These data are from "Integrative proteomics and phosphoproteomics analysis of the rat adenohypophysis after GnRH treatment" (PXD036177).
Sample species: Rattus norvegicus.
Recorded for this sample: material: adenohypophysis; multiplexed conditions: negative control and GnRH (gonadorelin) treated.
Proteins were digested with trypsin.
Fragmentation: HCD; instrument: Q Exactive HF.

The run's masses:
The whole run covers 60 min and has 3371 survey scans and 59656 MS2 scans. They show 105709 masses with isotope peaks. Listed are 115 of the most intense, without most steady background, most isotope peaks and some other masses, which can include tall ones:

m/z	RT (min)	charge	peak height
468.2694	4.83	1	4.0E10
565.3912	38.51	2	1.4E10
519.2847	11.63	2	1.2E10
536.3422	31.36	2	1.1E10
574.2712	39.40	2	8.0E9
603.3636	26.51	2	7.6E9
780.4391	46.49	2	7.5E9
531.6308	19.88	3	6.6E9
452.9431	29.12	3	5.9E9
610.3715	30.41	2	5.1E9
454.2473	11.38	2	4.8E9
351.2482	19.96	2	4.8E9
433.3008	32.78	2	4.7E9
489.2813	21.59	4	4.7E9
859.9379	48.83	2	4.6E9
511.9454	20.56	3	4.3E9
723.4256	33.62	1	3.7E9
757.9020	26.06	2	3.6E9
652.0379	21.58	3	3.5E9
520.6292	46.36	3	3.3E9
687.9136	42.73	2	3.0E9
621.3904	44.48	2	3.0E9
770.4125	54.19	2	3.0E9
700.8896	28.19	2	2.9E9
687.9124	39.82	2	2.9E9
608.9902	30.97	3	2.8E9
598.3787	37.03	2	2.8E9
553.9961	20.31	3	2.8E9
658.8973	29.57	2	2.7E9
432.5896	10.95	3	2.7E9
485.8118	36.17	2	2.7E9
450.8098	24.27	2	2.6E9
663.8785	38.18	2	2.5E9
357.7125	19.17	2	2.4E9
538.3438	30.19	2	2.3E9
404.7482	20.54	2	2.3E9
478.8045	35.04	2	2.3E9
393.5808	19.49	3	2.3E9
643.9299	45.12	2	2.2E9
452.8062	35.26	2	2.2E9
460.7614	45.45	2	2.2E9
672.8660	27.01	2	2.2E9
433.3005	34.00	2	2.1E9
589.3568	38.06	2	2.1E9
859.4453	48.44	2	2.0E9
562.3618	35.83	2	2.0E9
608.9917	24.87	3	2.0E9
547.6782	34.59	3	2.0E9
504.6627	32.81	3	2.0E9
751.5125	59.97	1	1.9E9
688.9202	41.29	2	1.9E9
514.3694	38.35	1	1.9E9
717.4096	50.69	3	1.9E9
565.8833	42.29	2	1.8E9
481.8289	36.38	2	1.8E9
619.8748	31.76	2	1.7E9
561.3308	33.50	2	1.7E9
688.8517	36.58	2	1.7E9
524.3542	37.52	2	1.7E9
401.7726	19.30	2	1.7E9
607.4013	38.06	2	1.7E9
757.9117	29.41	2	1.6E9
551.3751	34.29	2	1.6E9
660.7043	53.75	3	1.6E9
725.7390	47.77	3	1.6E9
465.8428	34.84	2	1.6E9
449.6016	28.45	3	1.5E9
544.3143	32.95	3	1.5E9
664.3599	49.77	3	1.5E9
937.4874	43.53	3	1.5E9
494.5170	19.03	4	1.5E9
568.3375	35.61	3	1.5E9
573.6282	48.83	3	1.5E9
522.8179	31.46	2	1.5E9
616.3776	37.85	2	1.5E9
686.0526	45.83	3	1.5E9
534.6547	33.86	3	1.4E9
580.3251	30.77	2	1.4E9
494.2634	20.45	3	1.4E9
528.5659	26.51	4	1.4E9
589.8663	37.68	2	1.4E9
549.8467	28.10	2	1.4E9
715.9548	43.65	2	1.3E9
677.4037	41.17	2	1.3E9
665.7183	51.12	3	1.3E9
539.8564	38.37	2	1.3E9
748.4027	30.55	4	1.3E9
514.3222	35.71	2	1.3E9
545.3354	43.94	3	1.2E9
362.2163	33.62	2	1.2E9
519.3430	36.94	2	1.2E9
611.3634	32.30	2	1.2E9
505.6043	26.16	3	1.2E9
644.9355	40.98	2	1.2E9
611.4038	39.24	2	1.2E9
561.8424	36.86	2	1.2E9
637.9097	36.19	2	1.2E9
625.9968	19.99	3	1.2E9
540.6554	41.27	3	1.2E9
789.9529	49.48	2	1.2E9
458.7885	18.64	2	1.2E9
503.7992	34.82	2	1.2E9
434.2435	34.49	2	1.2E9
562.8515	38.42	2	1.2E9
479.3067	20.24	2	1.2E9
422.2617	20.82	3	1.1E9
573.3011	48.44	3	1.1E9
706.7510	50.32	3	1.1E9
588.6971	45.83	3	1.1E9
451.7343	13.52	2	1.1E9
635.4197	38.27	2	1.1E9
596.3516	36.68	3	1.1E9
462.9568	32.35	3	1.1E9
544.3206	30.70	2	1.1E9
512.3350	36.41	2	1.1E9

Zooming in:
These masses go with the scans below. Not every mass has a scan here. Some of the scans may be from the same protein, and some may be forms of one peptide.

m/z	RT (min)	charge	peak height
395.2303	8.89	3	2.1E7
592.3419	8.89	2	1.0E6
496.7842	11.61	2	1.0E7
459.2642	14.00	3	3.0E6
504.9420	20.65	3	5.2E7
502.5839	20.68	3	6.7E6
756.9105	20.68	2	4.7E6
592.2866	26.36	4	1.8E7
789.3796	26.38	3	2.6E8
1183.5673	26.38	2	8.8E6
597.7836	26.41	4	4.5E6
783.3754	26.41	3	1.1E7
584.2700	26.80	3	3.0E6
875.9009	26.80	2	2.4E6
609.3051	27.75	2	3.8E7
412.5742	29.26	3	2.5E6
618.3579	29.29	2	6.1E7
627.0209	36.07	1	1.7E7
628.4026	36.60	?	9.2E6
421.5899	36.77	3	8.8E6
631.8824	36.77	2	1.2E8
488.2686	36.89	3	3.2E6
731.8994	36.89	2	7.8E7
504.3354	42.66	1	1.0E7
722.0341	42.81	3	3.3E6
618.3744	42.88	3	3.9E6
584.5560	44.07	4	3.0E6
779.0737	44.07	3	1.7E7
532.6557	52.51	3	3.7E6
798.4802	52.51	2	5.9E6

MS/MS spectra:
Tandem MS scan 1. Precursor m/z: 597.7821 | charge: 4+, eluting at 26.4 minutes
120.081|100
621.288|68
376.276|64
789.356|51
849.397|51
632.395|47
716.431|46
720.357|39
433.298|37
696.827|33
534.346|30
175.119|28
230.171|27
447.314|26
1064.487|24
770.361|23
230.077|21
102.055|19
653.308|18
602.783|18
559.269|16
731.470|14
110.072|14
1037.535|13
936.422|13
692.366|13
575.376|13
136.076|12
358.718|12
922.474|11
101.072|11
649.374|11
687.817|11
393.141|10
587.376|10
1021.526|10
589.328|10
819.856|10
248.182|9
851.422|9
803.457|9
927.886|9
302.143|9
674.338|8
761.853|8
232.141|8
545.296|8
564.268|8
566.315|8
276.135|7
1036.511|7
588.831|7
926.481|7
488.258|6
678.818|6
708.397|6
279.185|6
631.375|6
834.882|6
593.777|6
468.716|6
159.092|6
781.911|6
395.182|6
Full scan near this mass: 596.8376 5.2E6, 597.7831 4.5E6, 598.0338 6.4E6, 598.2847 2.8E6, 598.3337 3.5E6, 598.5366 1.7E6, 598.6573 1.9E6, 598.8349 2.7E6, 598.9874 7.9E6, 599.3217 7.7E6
Suggested sequence: (+229.16)-SC(+57.02)SGVEFSTSGSSNTDTGK(+229.16) and a sodium ion in place of a proton (+21.982 Da), position not fixed by the fragments
Estimated confidence: 90%
Next best: none in contention
From: Non-selective voltage-gated ion channel VDAC2 (Vdac2, P81155)
Marked peaks:
ion	m/z
y1	376.276
y2	433.298
y3	534.346
y9++	559.269
y10++	602.783
y11++	653.308
y12++	696.827
y13++	770.361
y14++	834.882
b3	564.268
b4	621.288
b5	720.357
b6	849.397
y10-H2O++	593.777
y12-H2O++	687.817
y13-NH3++	761.853
a5	692.366
imm(E)	102.055
imm(F)	120.081
whole tag	230.171

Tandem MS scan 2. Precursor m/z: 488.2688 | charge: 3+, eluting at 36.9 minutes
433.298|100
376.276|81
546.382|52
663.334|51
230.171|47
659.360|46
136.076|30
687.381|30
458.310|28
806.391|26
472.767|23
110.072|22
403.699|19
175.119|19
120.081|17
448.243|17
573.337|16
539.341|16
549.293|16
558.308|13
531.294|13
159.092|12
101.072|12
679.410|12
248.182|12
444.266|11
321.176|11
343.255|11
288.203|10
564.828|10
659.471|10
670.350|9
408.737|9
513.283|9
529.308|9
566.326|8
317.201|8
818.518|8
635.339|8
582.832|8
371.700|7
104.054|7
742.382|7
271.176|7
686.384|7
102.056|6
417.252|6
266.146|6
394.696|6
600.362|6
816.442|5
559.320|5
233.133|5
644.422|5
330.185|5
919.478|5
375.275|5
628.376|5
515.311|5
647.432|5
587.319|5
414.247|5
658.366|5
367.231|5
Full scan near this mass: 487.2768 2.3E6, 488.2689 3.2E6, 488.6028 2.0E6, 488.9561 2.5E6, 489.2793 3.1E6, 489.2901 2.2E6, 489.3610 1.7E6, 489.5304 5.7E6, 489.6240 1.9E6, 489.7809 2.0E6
Suggested sequence: (+229.16)-SMTNINDGLLR
Estimated confidence: 99%
Next best: none in contention
From: Inter-alpha-trypsin inhibitor heavy chain H3 (Itih3, Q63416)
Marked peaks:
ion	m/z
y1	175.119
y2	288.203
y4	458.310
y5	573.337
y6	687.381
b1	317.201
b2	448.243
b3	549.293
b4	663.334
y2-NH3	271.176
y6-NH3	670.350
a4	635.339
imm(M)	104.054
whole tag	230.171
Likely interfering peptide: (+229.16)-DVSQM(+15.99)LLGK(+229.16) [z=3] - y1 376.276, y2 433.298, b2 444.266, b3 531.294, y3 546.382, b4 659.360, b5 806.391, b6 919.478

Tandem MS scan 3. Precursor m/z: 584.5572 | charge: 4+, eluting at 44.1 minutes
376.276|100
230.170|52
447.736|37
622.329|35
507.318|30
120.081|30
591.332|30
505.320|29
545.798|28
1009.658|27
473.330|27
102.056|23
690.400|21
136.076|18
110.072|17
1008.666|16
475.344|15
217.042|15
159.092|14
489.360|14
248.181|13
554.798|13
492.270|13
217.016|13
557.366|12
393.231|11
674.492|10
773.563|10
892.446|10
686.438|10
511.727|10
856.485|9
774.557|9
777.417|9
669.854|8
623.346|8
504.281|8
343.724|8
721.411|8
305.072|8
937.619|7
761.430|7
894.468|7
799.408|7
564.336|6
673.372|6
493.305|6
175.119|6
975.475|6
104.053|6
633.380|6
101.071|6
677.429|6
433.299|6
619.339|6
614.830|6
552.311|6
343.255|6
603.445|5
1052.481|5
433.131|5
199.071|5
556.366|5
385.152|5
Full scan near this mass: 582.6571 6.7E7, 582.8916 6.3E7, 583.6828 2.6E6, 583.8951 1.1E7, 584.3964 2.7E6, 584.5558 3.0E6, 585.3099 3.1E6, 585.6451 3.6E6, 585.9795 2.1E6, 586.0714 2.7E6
Suggested sequence: (+229.16)-GHGALNDLTFTEEVDMK(+229.16)
Estimated confidence: 90%
Next best: none in contention
From: Inter-alpha-trypsin inhibitor heavy chain H3 (Itih3, Q63416)
Marked peaks:
ion	m/z
y1	376.276
y2	507.318
y4	721.411
y13++	892.446
b4	552.311
b7	894.468
b7++	447.736
b8++	504.281
b9++	554.798
b6-H2O	761.430
b9-H2O++	545.798
b11-H2O++	669.854
imm(E)	102.056
imm(M)	104.053
imm(H)	110.072
imm(F)	120.081
whole tag	230.170

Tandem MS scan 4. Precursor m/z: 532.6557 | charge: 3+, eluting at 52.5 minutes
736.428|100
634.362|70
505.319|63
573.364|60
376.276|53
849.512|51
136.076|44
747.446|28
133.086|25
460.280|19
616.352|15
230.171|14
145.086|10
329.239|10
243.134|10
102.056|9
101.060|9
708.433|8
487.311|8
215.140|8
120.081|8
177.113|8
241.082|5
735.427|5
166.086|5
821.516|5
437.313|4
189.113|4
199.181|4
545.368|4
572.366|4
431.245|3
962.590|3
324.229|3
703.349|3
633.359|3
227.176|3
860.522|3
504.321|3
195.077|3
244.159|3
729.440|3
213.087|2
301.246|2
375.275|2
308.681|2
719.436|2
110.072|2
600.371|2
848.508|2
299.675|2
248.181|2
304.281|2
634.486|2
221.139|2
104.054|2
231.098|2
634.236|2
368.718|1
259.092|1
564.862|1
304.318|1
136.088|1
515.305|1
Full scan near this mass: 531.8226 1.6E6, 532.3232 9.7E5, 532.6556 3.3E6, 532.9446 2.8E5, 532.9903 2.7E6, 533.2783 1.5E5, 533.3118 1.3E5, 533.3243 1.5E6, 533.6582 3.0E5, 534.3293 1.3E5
Suggested sequence: (+229.16)-VMLYLLEEK(+229.16)
Estimated confidence: 99%
Next best: none in contention
From: Isoform A of Huntingtin-associated protein 1 (Hap1, P54256-2) (or a close relative)
Marked peaks:
ion	m/z
y1	376.276
y2	505.319
y3	634.362
y4	747.446
b1	329.239
b2	460.280
b3	573.364
b4	736.428
b5	849.512
b6	962.590
y2-H2O	487.311
y2-H2O++	244.159
y3-H2O	616.352
y3-H2O++	308.681
y4-H2O	729.440
a1	301.246
a3	545.368
a4	708.433
a5	821.516
internal LL-CO	199.181
internal LE-CO	215.140
internal LL	227.176
internal EE-CO	231.098
internal EE-H2O	241.082
internal LE	243.134
internal EE	259.092
imm(E)	102.056
imm(M)	104.054
imm(Y)	136.076
whole tag	230.171

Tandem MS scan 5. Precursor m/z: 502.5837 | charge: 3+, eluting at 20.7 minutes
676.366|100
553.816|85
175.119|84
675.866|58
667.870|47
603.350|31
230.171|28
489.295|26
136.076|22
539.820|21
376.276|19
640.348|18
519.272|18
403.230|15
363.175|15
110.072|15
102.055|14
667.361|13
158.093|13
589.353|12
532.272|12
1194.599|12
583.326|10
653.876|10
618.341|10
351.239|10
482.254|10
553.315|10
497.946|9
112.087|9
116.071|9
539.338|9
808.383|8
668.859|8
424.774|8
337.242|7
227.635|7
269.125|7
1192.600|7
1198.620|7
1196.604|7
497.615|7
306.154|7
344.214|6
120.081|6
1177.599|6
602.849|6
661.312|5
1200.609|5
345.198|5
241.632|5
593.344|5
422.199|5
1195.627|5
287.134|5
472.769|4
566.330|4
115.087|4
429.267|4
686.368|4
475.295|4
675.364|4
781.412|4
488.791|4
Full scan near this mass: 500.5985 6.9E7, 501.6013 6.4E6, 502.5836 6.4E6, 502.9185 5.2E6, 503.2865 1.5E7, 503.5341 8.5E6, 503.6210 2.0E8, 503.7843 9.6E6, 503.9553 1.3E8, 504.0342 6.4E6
Suggested sequence: (+229.16)-DHENYVAC(+57.02)LR
Estimated confidence: 99%
Next best: none in contention
From: Small G protein signaling modulator 3 (Sgsm3, Q6P6R7)
Marked peaks:
ion	m/z
y1	175.119
y4	519.272
y5	618.341
y6	781.412
b1	345.198
b2	482.254
b2++	241.632
b3++	306.154
b4++	363.175
y1-NH3	158.093
imm(E)	102.055
imm(H)	110.072
imm(R-NH3)	112.087
imm(Y)	136.076
whole tag	230.171

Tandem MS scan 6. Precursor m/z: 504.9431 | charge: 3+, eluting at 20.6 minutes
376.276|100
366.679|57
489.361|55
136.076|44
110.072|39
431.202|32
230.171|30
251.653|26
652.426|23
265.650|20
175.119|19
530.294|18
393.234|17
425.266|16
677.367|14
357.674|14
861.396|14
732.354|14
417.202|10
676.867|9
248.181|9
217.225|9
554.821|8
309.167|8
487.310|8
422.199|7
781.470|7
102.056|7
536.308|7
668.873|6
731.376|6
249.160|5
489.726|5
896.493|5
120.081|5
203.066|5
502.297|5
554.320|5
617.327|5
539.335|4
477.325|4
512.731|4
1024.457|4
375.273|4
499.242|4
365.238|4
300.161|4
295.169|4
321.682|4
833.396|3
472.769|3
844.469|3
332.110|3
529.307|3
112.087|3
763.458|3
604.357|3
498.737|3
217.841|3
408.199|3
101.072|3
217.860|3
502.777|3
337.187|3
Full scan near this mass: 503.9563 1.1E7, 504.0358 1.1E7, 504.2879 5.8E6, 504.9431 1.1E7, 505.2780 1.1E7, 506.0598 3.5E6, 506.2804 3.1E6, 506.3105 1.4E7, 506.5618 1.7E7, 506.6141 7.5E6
Suggested sequence: (+229.16)-YHSDEYIK(+229.16)
Estimated confidence: 99%
Next best: none in contention
From: histone deacetylase (Hdac2, B1WBY8)
Marked peaks:
ion	m/z
y1	376.276
y2	489.361
y3	652.426
y4	781.470
y5	896.493
b1	393.234
b2	530.294
b2++	265.650
b3	617.327
b3++	309.167
b4	732.354
b4++	366.679
b5	861.396
b5++	431.202
b6	1024.457
b6++	512.731
y4-H2O	763.458
b3-H2O++	300.161
b4-H2O++	357.674
b5-H2O++	422.199
a1	365.238
a2	502.297
a5	833.396
internal SD	203.066
internal SDE	332.110
imm(E)	102.056
imm(H)	110.072
imm(Y)	136.076
whole tag	230.171

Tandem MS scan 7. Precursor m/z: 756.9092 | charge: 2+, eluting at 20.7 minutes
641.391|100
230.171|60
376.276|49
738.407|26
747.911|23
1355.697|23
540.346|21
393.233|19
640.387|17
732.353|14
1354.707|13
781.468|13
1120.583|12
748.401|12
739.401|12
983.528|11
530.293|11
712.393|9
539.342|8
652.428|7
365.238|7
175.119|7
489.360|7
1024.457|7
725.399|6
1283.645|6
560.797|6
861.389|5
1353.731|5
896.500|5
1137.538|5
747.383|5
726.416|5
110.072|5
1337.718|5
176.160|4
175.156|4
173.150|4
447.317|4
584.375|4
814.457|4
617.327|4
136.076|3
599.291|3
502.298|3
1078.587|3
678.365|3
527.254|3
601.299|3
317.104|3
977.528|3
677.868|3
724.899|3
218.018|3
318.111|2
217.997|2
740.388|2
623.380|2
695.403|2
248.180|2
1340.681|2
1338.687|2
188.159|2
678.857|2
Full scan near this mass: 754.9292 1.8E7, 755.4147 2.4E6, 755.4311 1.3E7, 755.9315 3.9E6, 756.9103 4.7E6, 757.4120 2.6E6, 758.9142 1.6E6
Same neutral mass as scan 6, at another charge and at about the same time. The peaks in common include that scan's b4, b5, b6, y1, y2, y3, y4 and y5.
Suggested sequence: (+229.16)-YHSDEYIK(+229.16)
Estimated confidence: 99%
Next best: none in contention
From: histone deacetylase (Hdac2, B1WBY8)
Marked peaks:
ion	m/z
y1	376.276
y2	489.360
y3	652.428
y4	781.468
y5	896.500
y6	983.528
y7	1120.583
y7++	560.797
b1	393.233
b2	530.293
b3	617.327
b4	732.353
b5	861.389
b6	1024.457
b7	1137.538
a1	365.238
a2	502.298
p-H2O++	747.911
p-NH3++	748.401
imm(H)	110.072
imm(Y)	136.076
whole tag	230.171

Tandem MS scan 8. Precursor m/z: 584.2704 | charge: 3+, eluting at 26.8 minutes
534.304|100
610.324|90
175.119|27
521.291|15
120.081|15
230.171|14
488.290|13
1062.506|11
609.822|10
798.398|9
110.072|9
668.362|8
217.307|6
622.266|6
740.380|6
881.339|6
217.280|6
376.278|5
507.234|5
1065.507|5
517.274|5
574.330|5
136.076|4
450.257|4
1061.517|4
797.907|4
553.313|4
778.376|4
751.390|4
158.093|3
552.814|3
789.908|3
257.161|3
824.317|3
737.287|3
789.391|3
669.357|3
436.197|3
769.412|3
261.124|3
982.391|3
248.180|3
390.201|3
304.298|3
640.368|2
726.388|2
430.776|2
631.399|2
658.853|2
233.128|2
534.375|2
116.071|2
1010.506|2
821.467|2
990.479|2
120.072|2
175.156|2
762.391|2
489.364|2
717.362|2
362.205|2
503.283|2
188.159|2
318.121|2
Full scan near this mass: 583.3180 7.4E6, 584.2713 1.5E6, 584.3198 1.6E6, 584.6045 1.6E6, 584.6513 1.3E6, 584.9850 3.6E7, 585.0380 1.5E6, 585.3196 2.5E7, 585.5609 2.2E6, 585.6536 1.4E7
Suggested sequence: (+229.16)-GYAFTTGSDDATC(+57.02)R
Estimated confidence: 99%
Next best: none in contention
From: Guanine nucleotide-binding protein G(I)/G(S)/G(T) subunit beta-2 (Gnb2, P54313)
Marked peaks:
ion	m/z
y1	175.119
y3	436.197
y4	507.234
y5	622.266
y6	737.287
y7	824.317
y8	881.339
y9	982.391
b2	450.257
b3	521.291
b4	668.362
b5	769.412
y1-NH3	158.093
y2-NH3	318.121
b3-H2O	503.283
b5-H2O	751.390
a4	640.368
imm(F)	120.081
imm(Y)	136.076
whole tag	230.171

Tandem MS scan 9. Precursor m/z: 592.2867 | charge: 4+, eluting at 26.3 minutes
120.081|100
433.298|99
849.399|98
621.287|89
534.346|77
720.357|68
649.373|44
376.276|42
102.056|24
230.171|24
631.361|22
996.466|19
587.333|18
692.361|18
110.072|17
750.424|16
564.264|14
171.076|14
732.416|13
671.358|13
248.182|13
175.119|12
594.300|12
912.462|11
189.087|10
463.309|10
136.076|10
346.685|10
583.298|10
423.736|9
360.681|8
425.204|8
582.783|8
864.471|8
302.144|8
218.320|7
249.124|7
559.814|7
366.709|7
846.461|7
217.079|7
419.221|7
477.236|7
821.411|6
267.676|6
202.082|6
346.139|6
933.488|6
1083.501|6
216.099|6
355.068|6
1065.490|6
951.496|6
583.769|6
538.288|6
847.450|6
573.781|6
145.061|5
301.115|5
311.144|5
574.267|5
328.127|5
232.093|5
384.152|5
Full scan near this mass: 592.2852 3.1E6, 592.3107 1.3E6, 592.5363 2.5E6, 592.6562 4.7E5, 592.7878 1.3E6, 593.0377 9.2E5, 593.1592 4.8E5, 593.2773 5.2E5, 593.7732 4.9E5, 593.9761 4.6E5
Relative to scan 1, the neutral mass is about 21.98 Da lighter. Recurring here: scan 1's b3, b4, b5, b6, y1, y2 and y3.
Suggested sequence: (+229.16)-SC(+57.02)SGVEFSTSGSSNTDTGK(+229.16)
Estimated confidence: 99%
Next best: none in contention
From: Non-selective voltage-gated ion channel VDAC2 (Vdac2, P81155)
Marked peaks:
ion	m/z
y1	376.276
y2	433.298
y3	534.346
y3++	267.676
y4	649.373
y5	750.424
y6	864.471
y7	951.496
b2	477.236
b3	564.264
b4	621.287
b5	720.357
b6	849.399
b7	996.466
b8	1083.501
y4-H2O	631.361
y5-H2O	732.416
y5-H2O++	366.709
y6-H2O	846.461
y7-H2O	933.488
b8-H2O	1065.490
a5	692.361
internal SG	145.061
internal ST-H2O	171.076
internal ST	189.087
internal SN	202.082
internal NT	216.099
internal SGS	232.093
internal GSSN	346.139
imm(E)	102.056
imm(F)	120.081
whole tag	230.171

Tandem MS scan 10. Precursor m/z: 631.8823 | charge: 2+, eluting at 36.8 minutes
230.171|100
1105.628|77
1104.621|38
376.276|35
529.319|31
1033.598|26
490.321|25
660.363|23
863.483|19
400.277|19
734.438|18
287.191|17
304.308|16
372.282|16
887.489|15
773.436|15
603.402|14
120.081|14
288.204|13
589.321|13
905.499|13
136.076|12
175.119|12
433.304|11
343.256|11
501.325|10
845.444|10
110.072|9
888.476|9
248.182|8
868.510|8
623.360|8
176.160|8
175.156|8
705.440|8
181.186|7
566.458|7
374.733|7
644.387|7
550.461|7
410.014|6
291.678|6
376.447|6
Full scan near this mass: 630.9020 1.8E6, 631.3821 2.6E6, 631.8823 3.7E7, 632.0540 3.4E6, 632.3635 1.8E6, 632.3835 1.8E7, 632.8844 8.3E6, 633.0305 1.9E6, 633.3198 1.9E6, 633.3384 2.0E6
Suggested sequence: (+229.16)-GIEMLNK(+229.16)
Estimated confidence: 99%
Next best: none in contention
From: Inter-alpha-trypsin inhibitor heavy chain H3 (Itih3, Q63416)
Marked peaks:
ion	m/z
y1	376.276
y2	490.321
y3	603.402
y4	734.438
y5	863.483
b1	287.191
b2	400.277
b3	529.319
b4	660.363
b5	773.436
b6	887.489
a2	372.282
a3	501.325
p-NH3++	623.360
whole tag	230.171

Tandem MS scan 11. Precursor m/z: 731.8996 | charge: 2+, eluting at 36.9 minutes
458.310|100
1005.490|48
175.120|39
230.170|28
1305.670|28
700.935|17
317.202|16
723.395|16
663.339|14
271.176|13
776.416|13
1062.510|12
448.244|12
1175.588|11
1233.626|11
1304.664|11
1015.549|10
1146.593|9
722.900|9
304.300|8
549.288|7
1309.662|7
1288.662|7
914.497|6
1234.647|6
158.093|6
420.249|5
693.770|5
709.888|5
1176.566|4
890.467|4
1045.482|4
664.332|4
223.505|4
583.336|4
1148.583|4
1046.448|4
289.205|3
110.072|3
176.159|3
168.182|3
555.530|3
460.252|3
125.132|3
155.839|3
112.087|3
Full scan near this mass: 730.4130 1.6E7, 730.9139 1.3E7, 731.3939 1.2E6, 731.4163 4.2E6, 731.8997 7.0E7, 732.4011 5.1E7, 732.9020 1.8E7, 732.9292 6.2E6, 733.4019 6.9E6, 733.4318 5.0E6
The same neutral mass as scan 2, at another charge and at about the same time. The peaks in common include scan 2's b1, b2, b3, b4, y1 and y4.
Suggested sequence: (+229.16)-SMTNINDGLLR
Estimated confidence: 99%
Next best: none in contention
From: Inter-alpha-trypsin inhibitor heavy chain H3 (Itih3, Q63416)
Marked peaks:
ion	m/z
y1	175.120
y4	458.310
y8	914.497
y9	1015.549
y10	1146.593
b1	317.202
b2	448.244
b3	549.288
b4	663.339
b5	776.416
b6	890.467
b7	1005.490
b8	1062.510
b9	1175.588
b10	1288.662
y1-NH3	158.093
y2-NH3	271.176
b8-NH3	1045.482
a1	289.205
a2	420.249
p-H2O++	722.900
p-NH3++	723.395
imm(R-NH3)	112.087
whole tag	230.170

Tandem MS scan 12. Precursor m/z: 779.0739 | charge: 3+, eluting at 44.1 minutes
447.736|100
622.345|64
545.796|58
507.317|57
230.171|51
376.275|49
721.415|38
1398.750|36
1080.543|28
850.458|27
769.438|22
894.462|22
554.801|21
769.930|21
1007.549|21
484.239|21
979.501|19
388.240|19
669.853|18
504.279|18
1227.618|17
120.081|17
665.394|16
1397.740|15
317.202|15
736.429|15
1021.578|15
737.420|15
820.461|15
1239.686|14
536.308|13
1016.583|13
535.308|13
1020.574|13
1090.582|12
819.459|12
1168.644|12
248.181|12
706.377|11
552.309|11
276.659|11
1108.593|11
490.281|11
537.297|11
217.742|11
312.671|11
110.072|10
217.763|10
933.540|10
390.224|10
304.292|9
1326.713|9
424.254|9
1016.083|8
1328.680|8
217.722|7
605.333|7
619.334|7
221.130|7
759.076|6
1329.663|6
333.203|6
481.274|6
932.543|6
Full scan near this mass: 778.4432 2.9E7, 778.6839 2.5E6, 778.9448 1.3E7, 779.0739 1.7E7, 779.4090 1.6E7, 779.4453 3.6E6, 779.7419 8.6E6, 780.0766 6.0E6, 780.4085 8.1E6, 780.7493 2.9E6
Same neutral mass as scan 3, in a different charge state and at about the same time. The peaks in common include that scan's b4, b7, b7++, b8++, b9++, y1, y2 and y4.
Suggested sequence: (+229.16)-GHGALNDLTFTEEVDMK(+229.16)
Estimated confidence: 99%
Next best: none in contention
From: Inter-alpha-trypsin inhibitor heavy chain H3 (Itih3, Q63416)
Marked peaks:
ion	m/z
y1	376.275
y2	507.317
y3	622.345
y4	721.415
y5	850.458
y6	979.501
y7	1080.543
y8	1227.618
y9	1328.680
b2	424.254
b3	481.274
b4	552.309
b4++	276.659
b5	665.394
b5++	333.203
b6++	390.224
b7	894.462
b7++	447.736
b8	1007.549
b8++	504.279
b9	1108.593
b9++	554.801
b9-H2O	1090.582
b9-H2O++	545.796
b10-H2O++	619.334
b11-H2O++	669.853
imm(H)	110.072
imm(F)	120.081
whole tag	230.171

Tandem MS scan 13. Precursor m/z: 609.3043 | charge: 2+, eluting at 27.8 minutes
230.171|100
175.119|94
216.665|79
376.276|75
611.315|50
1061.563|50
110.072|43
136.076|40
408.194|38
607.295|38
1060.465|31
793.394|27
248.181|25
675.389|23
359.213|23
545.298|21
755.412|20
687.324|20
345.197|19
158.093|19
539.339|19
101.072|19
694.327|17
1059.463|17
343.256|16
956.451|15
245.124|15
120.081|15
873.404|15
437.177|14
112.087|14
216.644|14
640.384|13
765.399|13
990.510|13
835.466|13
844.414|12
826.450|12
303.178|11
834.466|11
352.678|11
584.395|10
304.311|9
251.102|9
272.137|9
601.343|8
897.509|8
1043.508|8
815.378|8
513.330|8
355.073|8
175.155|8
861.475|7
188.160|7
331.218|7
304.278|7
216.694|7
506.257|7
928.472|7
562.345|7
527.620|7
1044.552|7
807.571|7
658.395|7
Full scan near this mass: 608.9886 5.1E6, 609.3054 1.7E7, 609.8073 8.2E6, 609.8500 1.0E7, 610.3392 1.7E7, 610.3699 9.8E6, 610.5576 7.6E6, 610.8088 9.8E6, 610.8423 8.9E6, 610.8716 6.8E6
Suggested sequence: (+229.16)-DFDSVYSR
Estimated confidence: 99%
Next best: none in contention
From: Small G protein signaling modulator 3 (Sgsm3, Q6P6R7)
Marked peaks:
ion	m/z
y1	175.119
y5	611.315
y7	873.404
b1	345.197
b3	607.295
b4	694.327
b5	793.394
b6	956.451
y1-NH3	158.093
y2-NH3	245.124
y3-NH3	408.194
a5	765.399
imm(R-NH3)	112.087
imm(F)	120.081
imm(Y)	136.076
whole tag	230.171

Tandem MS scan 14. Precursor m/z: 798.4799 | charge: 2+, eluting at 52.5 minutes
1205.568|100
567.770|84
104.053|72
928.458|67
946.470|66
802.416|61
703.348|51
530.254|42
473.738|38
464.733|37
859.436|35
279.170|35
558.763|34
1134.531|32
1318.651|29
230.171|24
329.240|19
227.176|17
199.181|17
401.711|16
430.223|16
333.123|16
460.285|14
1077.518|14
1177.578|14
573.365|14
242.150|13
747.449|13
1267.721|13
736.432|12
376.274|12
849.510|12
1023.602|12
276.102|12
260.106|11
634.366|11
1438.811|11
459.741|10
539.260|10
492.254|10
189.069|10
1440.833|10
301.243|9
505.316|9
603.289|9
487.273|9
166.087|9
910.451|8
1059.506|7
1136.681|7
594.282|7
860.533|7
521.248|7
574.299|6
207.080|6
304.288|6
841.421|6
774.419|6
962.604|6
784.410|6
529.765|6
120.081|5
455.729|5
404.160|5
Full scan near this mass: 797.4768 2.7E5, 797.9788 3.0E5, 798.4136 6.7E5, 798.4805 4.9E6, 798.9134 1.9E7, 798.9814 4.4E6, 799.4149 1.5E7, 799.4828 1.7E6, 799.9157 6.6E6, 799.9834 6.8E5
Same neutral mass as scan 4, in a different charge state and at about the same time. Shared peaks include scan 4's b3, b4, b5, b6, y1, y2, y3 and y4.
Suggested sequence: (+229.16)-VMLYLLEEK(+229.16)
Estimated confidence: 99%
Next best: none in contention
From: Isoform A of Huntingtin-associated protein 1 (Hap1, P54256-2) (or a close relative)
Marked peaks:
ion	m/z
y1	376.274
y2	505.316
y3	634.366
y4	747.449
y5	860.533
y6	1023.602
y7	1136.681
y8	1267.721
b1	329.240
b2	460.285
b3	573.365
b4	736.432
b5	849.510
b6	962.604
a1	301.243
imm(M)	104.053
whole tag	230.171

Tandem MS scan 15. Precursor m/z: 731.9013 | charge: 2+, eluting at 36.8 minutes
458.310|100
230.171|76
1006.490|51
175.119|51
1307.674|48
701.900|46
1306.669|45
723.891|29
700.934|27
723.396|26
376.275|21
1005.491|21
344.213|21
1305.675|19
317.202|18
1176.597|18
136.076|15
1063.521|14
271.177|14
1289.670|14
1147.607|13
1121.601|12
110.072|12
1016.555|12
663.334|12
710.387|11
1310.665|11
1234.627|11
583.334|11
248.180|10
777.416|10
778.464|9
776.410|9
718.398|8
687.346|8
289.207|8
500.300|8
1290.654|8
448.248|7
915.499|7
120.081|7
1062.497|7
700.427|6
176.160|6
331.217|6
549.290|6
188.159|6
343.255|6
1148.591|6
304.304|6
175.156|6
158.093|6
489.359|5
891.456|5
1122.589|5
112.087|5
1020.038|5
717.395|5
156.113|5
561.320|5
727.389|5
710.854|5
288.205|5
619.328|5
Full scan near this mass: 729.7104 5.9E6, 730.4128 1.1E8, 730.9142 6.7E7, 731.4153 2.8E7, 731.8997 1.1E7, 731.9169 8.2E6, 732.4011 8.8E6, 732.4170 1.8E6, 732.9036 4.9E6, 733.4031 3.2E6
Same precursor as scan 11 and at about the same time. Shared peaks include that scan's b2, b3, b4, b5, b7, b8, y1 and y4.
Suggested sequence: (+229.16)-SMTNINDGLLR
Estimated confidence: 99%
Next best: none in contention
From: Inter-alpha-trypsin inhibitor heavy chain H3 (Itih3, Q63416)
Marked peaks:
ion	m/z
y1	175.119
y2	288.205
y4	458.310
b1	317.202
b2	448.248
b3	549.290
b4	663.334
b5	776.410
b7	1005.491
b8	1062.497
y1-NH3	158.093
y2-NH3	271.177
a1	289.207
p-NH3++	723.396
imm(R-NH3)	112.087
whole tag	230.171
p-NH3++ isotope	723.891

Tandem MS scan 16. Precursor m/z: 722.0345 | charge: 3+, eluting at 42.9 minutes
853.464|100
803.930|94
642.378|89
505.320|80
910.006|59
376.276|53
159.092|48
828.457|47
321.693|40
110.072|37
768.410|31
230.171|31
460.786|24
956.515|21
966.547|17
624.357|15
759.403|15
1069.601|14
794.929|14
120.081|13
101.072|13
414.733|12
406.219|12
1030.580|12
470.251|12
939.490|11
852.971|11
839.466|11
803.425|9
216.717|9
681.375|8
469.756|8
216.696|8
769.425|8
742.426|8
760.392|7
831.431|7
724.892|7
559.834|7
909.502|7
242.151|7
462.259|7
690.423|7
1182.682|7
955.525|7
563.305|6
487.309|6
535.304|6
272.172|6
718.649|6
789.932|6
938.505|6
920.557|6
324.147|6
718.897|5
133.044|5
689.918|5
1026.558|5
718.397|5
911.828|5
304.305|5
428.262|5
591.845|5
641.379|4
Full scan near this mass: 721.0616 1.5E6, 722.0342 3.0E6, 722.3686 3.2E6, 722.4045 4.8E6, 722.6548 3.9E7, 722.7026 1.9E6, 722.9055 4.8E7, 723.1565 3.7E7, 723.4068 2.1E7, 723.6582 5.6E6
Suggested sequence: (+229.16)-TMPSNAC(+57.02)FANVNSIGVPR
Estimated confidence: 90%
Next best: none in contention
From: Small G protein signaling modulator 3 (Sgsm3, Q6P6R7)
Marked peaks:
ion	m/z
y2	272.172
y4	428.262
y7	742.426
y9	955.525
y10	1026.558
b2	462.259
b5	760.392
b6	831.431
y9-NH3	938.505
y9-NH3++	469.756
a6	803.425
imm(F)	120.081
imm(C(cam))	133.044
whole tag	230.171

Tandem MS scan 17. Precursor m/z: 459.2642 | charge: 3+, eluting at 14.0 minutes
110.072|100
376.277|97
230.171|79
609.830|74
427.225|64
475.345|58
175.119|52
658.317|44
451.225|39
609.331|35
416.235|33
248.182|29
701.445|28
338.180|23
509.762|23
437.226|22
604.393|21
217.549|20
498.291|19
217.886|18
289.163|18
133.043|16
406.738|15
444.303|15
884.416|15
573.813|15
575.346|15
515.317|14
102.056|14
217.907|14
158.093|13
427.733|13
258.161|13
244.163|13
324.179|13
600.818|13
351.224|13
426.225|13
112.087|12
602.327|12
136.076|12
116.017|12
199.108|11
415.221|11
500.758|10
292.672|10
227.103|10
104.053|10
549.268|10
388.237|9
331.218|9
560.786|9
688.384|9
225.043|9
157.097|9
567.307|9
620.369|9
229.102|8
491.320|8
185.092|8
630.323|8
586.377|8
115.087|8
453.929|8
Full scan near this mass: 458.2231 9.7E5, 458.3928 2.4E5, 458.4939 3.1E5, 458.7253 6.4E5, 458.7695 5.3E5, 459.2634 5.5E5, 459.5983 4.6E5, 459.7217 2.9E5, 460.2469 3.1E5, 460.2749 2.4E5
Suggested sequence: (+229.16)-REC(+57.02)PEVK(+229.16)
Estimated confidence: 99%
Next best: none in contention
From: RNA uridylyltransferase (Tut4, A0A8I6GFX3)
Marked peaks:
ion	m/z
y1	376.277
y2	475.345
y3	604.393
y4	701.445
y4++	351.224
b2	515.317
b2++	258.161
b3++	338.180
b5++	451.225
b6++	500.758
y3-H2O	586.377
b2-NH3	498.291
b3-NH3	658.317
b5-NH3	884.416
imm(E)	102.056
imm(R-NH3)	112.087
imm(C(cam))	133.043
whole tag	230.171

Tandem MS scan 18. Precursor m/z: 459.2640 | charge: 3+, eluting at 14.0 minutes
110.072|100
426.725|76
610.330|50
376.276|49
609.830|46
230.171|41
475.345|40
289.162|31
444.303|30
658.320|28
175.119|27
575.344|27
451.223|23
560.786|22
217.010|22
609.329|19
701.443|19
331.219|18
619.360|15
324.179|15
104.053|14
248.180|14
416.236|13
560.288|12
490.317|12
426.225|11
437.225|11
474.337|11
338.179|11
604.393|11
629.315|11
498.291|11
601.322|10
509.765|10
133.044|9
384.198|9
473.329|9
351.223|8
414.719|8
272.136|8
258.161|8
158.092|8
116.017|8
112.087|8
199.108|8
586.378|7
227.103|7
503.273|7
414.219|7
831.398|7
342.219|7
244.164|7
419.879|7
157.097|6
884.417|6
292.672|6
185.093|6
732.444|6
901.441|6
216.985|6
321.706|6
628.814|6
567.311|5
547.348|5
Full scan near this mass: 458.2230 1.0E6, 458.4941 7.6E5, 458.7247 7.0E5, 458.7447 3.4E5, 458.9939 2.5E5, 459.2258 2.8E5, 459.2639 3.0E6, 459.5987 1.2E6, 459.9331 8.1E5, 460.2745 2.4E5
Same precursor as scan 17 and at about the same time. The peaks in common include that scan's b2++, b3++, b5++, y1, y2, y3, y4 and y4++.
Suggested sequence: (+229.16)-REC(+57.02)PEVK(+229.16)
Estimated confidence: 99%
Next best: none in contention
From: RNA uridylyltransferase (Tut4, A0A8I6GFX3)
Marked peaks:
ion	m/z
y1	376.276
y2	475.345
y3	604.393
y4	701.443
y4++	351.223
b2++	258.161
b3++	338.179
b5	901.441
b5++	451.223
y3-H2O	586.378
y4-H2O++	342.219
b2-NH3	498.291
b3-NH3	658.320
b5-NH3	884.417
imm(R-NH3)	112.087
imm(C(cam))	133.044
whole tag	230.171

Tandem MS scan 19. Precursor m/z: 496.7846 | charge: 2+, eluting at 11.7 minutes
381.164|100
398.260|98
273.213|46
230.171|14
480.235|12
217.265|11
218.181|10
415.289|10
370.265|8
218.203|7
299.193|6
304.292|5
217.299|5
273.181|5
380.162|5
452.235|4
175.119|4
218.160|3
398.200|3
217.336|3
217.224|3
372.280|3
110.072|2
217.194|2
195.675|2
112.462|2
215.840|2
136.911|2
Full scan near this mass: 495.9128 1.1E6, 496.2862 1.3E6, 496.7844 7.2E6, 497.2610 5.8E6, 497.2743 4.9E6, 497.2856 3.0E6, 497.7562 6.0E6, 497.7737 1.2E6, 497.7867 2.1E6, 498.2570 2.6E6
Suggested sequence: no reliable match

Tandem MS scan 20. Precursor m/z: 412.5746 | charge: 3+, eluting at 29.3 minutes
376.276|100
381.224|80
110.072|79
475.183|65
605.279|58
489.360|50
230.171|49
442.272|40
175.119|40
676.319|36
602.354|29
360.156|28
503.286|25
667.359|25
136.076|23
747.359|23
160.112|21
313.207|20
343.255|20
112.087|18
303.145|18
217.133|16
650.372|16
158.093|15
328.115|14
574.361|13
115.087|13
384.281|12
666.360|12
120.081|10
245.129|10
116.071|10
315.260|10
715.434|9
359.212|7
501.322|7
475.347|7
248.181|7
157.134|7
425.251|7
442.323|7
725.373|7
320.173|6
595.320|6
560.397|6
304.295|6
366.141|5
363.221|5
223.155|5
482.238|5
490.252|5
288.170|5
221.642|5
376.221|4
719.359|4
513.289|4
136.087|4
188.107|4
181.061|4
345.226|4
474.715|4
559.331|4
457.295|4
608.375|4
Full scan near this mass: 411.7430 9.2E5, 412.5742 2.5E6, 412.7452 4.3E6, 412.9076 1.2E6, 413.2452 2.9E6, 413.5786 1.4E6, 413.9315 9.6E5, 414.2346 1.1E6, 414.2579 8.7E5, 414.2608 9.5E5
Suggested sequence: (+229.16)-EMDAALK(+229.16)
Estimated confidence: 99%
Next best: none in contention
From: Inter-alpha-trypsin inhibitor heavy chain H3 (Itih3, Q63416)
Marked peaks:
ion	m/z
y1	376.276
y2	489.360
y3	560.397
b1	359.212
b2	490.252
b3	605.279
b4	676.319
b5	747.359
a5	719.359
whole tag	230.171

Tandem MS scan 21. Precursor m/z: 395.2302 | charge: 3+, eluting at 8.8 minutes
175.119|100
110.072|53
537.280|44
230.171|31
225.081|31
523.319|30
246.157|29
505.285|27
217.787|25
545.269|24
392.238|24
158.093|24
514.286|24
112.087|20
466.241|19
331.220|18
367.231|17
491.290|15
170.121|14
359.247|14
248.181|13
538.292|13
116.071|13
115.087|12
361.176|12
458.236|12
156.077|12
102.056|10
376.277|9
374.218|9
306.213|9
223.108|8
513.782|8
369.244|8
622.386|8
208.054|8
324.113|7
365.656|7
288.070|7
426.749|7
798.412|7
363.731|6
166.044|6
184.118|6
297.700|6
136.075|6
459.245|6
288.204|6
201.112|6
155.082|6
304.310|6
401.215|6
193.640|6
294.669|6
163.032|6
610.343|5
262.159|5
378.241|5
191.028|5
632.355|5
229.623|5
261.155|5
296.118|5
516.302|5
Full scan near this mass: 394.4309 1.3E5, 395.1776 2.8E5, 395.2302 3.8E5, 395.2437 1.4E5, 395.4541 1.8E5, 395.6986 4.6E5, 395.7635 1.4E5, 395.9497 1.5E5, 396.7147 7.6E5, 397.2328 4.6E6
Suggested sequence: (+229.16)-RPGVSGPER
Estimated confidence: 98%
Next best: none in contention
From: Isoform A of Huntingtin-associated protein 1 (Hap1, P54256-2) (or a close relative)
Marked peaks:
ion	m/z
y1	175.119
y3	401.215
y3++	201.112
y4	458.236
y4++	229.623
y5	545.269
y8	798.412
b1++	193.640
b5++	363.731
b6++	392.238
b8++	505.285
y1-NH3	158.093
b3-NH3	523.319
b4-NH3	622.386
imm(E)	102.056
imm(R-NH3)	112.087
whole tag	230.171

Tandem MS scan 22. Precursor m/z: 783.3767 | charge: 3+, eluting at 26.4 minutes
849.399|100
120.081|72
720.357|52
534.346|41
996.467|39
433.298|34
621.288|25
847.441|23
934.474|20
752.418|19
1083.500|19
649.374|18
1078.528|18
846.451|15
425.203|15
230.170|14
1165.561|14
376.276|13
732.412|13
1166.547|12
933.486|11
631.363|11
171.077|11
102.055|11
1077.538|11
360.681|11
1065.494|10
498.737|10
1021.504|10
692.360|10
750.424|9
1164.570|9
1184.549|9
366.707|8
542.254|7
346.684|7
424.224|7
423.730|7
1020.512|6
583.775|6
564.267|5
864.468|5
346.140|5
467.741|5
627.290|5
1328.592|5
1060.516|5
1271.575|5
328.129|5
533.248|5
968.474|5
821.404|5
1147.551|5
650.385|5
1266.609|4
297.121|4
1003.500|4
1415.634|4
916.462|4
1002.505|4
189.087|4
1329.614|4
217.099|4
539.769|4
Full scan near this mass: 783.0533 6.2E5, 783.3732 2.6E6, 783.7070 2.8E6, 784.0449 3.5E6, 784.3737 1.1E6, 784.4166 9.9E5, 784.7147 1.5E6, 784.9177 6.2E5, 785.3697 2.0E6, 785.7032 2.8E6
Suggested sequence: unidentified

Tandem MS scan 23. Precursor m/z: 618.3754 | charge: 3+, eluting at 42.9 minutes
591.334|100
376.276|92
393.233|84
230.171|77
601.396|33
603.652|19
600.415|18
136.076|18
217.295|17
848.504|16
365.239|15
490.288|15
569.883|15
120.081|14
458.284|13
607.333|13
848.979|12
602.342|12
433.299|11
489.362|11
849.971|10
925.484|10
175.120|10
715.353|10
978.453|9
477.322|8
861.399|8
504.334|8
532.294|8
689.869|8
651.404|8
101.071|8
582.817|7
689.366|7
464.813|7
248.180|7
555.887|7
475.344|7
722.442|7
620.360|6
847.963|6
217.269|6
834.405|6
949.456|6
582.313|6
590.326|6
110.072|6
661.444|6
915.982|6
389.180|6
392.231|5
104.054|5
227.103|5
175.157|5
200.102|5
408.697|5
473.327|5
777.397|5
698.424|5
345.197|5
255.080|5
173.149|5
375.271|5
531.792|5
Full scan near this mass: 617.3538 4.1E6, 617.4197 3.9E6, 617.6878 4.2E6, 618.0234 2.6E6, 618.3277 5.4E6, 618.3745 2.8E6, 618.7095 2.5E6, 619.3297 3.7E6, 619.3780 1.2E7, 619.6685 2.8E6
Suggested sequence: (+229.16)-IDLK(+229.16)PLPPMTNR
Estimated confidence: 90%
Next best: none in contention
From: RNA uridylyltransferase (Tut4, A0A8I6GFX3)
Marked peaks:
ion	m/z
y1	175.120
y6	715.353
y8	925.484
y10++	698.424
b2	458.284
b4++	464.813
b6++	569.883
b5-H2O++	504.334
imm(M)	104.054
whole tag	230.171

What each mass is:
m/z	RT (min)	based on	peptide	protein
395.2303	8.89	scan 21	(+229.16)-RPGVSGPER	Hap1 (or a close relative)
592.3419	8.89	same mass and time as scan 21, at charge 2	(+229.16)-RPGVSGPER	Hap1 (or a close relative)
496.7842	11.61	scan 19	unknown	-
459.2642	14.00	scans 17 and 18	(+229.16)-REC(+57.02)PEVK(+229.16)	Tut4
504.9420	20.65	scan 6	(+229.16)-YHSDEYIK(+229.16)	Hdac2
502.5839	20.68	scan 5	(+229.16)-DHENYVAC(+57.02)LR	Sgsm3
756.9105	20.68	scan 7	(+229.16)-YHSDEYIK(+229.16)	Hdac2
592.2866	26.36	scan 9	(+229.16)-SC(+57.02)SGVEFSTSGSSNTDTGK(+229.16)	Vdac2
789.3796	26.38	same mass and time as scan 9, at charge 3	(+229.16)-SC(+57.02)SGVEFSTSGSSNTDTGK(+229.16)	Vdac2
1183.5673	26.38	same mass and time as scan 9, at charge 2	(+229.16)-SC(+57.02)SGVEFSTSGSSNTDTGK(+229.16)	Vdac2
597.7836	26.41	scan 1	(+229.16)-SC(+57.02)SGVEFSTSGSSNTDTGK(+229.16) with a sodium ion in place of a proton (+21.982 Da) (unlocalised)	Vdac2
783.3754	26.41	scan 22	unknown	-
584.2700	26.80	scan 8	(+229.16)-GYAFTTGSDDATC(+57.02)R	Gnb2
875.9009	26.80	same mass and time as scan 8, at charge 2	(+229.16)-GYAFTTGSDDATC(+57.02)R	Gnb2
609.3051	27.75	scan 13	(+229.16)-DFDSVYSR	Sgsm3
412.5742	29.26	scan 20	(+229.16)-EMDAALK(+229.16)	Itih3
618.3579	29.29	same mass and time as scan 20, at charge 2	(+229.16)-EMDAALK(+229.16)	Itih3
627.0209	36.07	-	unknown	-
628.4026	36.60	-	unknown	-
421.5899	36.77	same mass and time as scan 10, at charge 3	(+229.16)-GIEMLNK(+229.16)	Itih3
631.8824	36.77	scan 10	(+229.16)-GIEMLNK(+229.16)	Itih3
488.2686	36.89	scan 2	(+229.16)-SMTNINDGLLR	Itih3
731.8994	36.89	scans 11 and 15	(+229.16)-SMTNINDGLLR	Itih3
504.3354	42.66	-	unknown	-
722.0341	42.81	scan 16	(+229.16)-TMPSNAC(+57.02)FANVNSIGVPR	Sgsm3
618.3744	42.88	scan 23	(+229.16)-IDLK(+229.16)PLPPMTNR	Tut4
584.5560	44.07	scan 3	(+229.16)-GHGALNDLTFTEEVDMK(+229.16)	Itih3
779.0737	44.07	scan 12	(+229.16)-GHGALNDLTFTEEVDMK(+229.16)	Itih3
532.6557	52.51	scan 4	(+229.16)-VMLYLLEEK(+229.16)	Hap1 (or a close relative)
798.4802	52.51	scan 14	(+229.16)-VMLYLLEEK(+229.16)	Hap1 (or a close relative)

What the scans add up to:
- Scans 2, 3, 10, 11, 12, 15 and 20: 4 peptides of Inter-alpha-trypsin inhibitor heavy chain H3 (Itih3, Q63416). These scans cover residues 358-375 and 521-544 of its 887 residues.
- Scans 4, 14 and 21: 2 peptides of Isoform A of Huntingtin-associated protein 1 (Hap1, P54256-2). These scans cover residues 113-121 and 149-157 of its 599 residues. Each could also come from a close relative.
- Scans 5, 13 and 16: 3 peptides of Small G protein signaling modulator 3 (Sgsm3, Q6P6R7). These scans cover residues 165-182, 469-478 and 602-609 of its 749 residues.
- Scans 17, 18 and 23: 2 peptides of RNA uridylyltransferase (Tut4, A0A8I6GFX3). These scans cover residues 954-965 and 1378-1384 of its 1652 residues.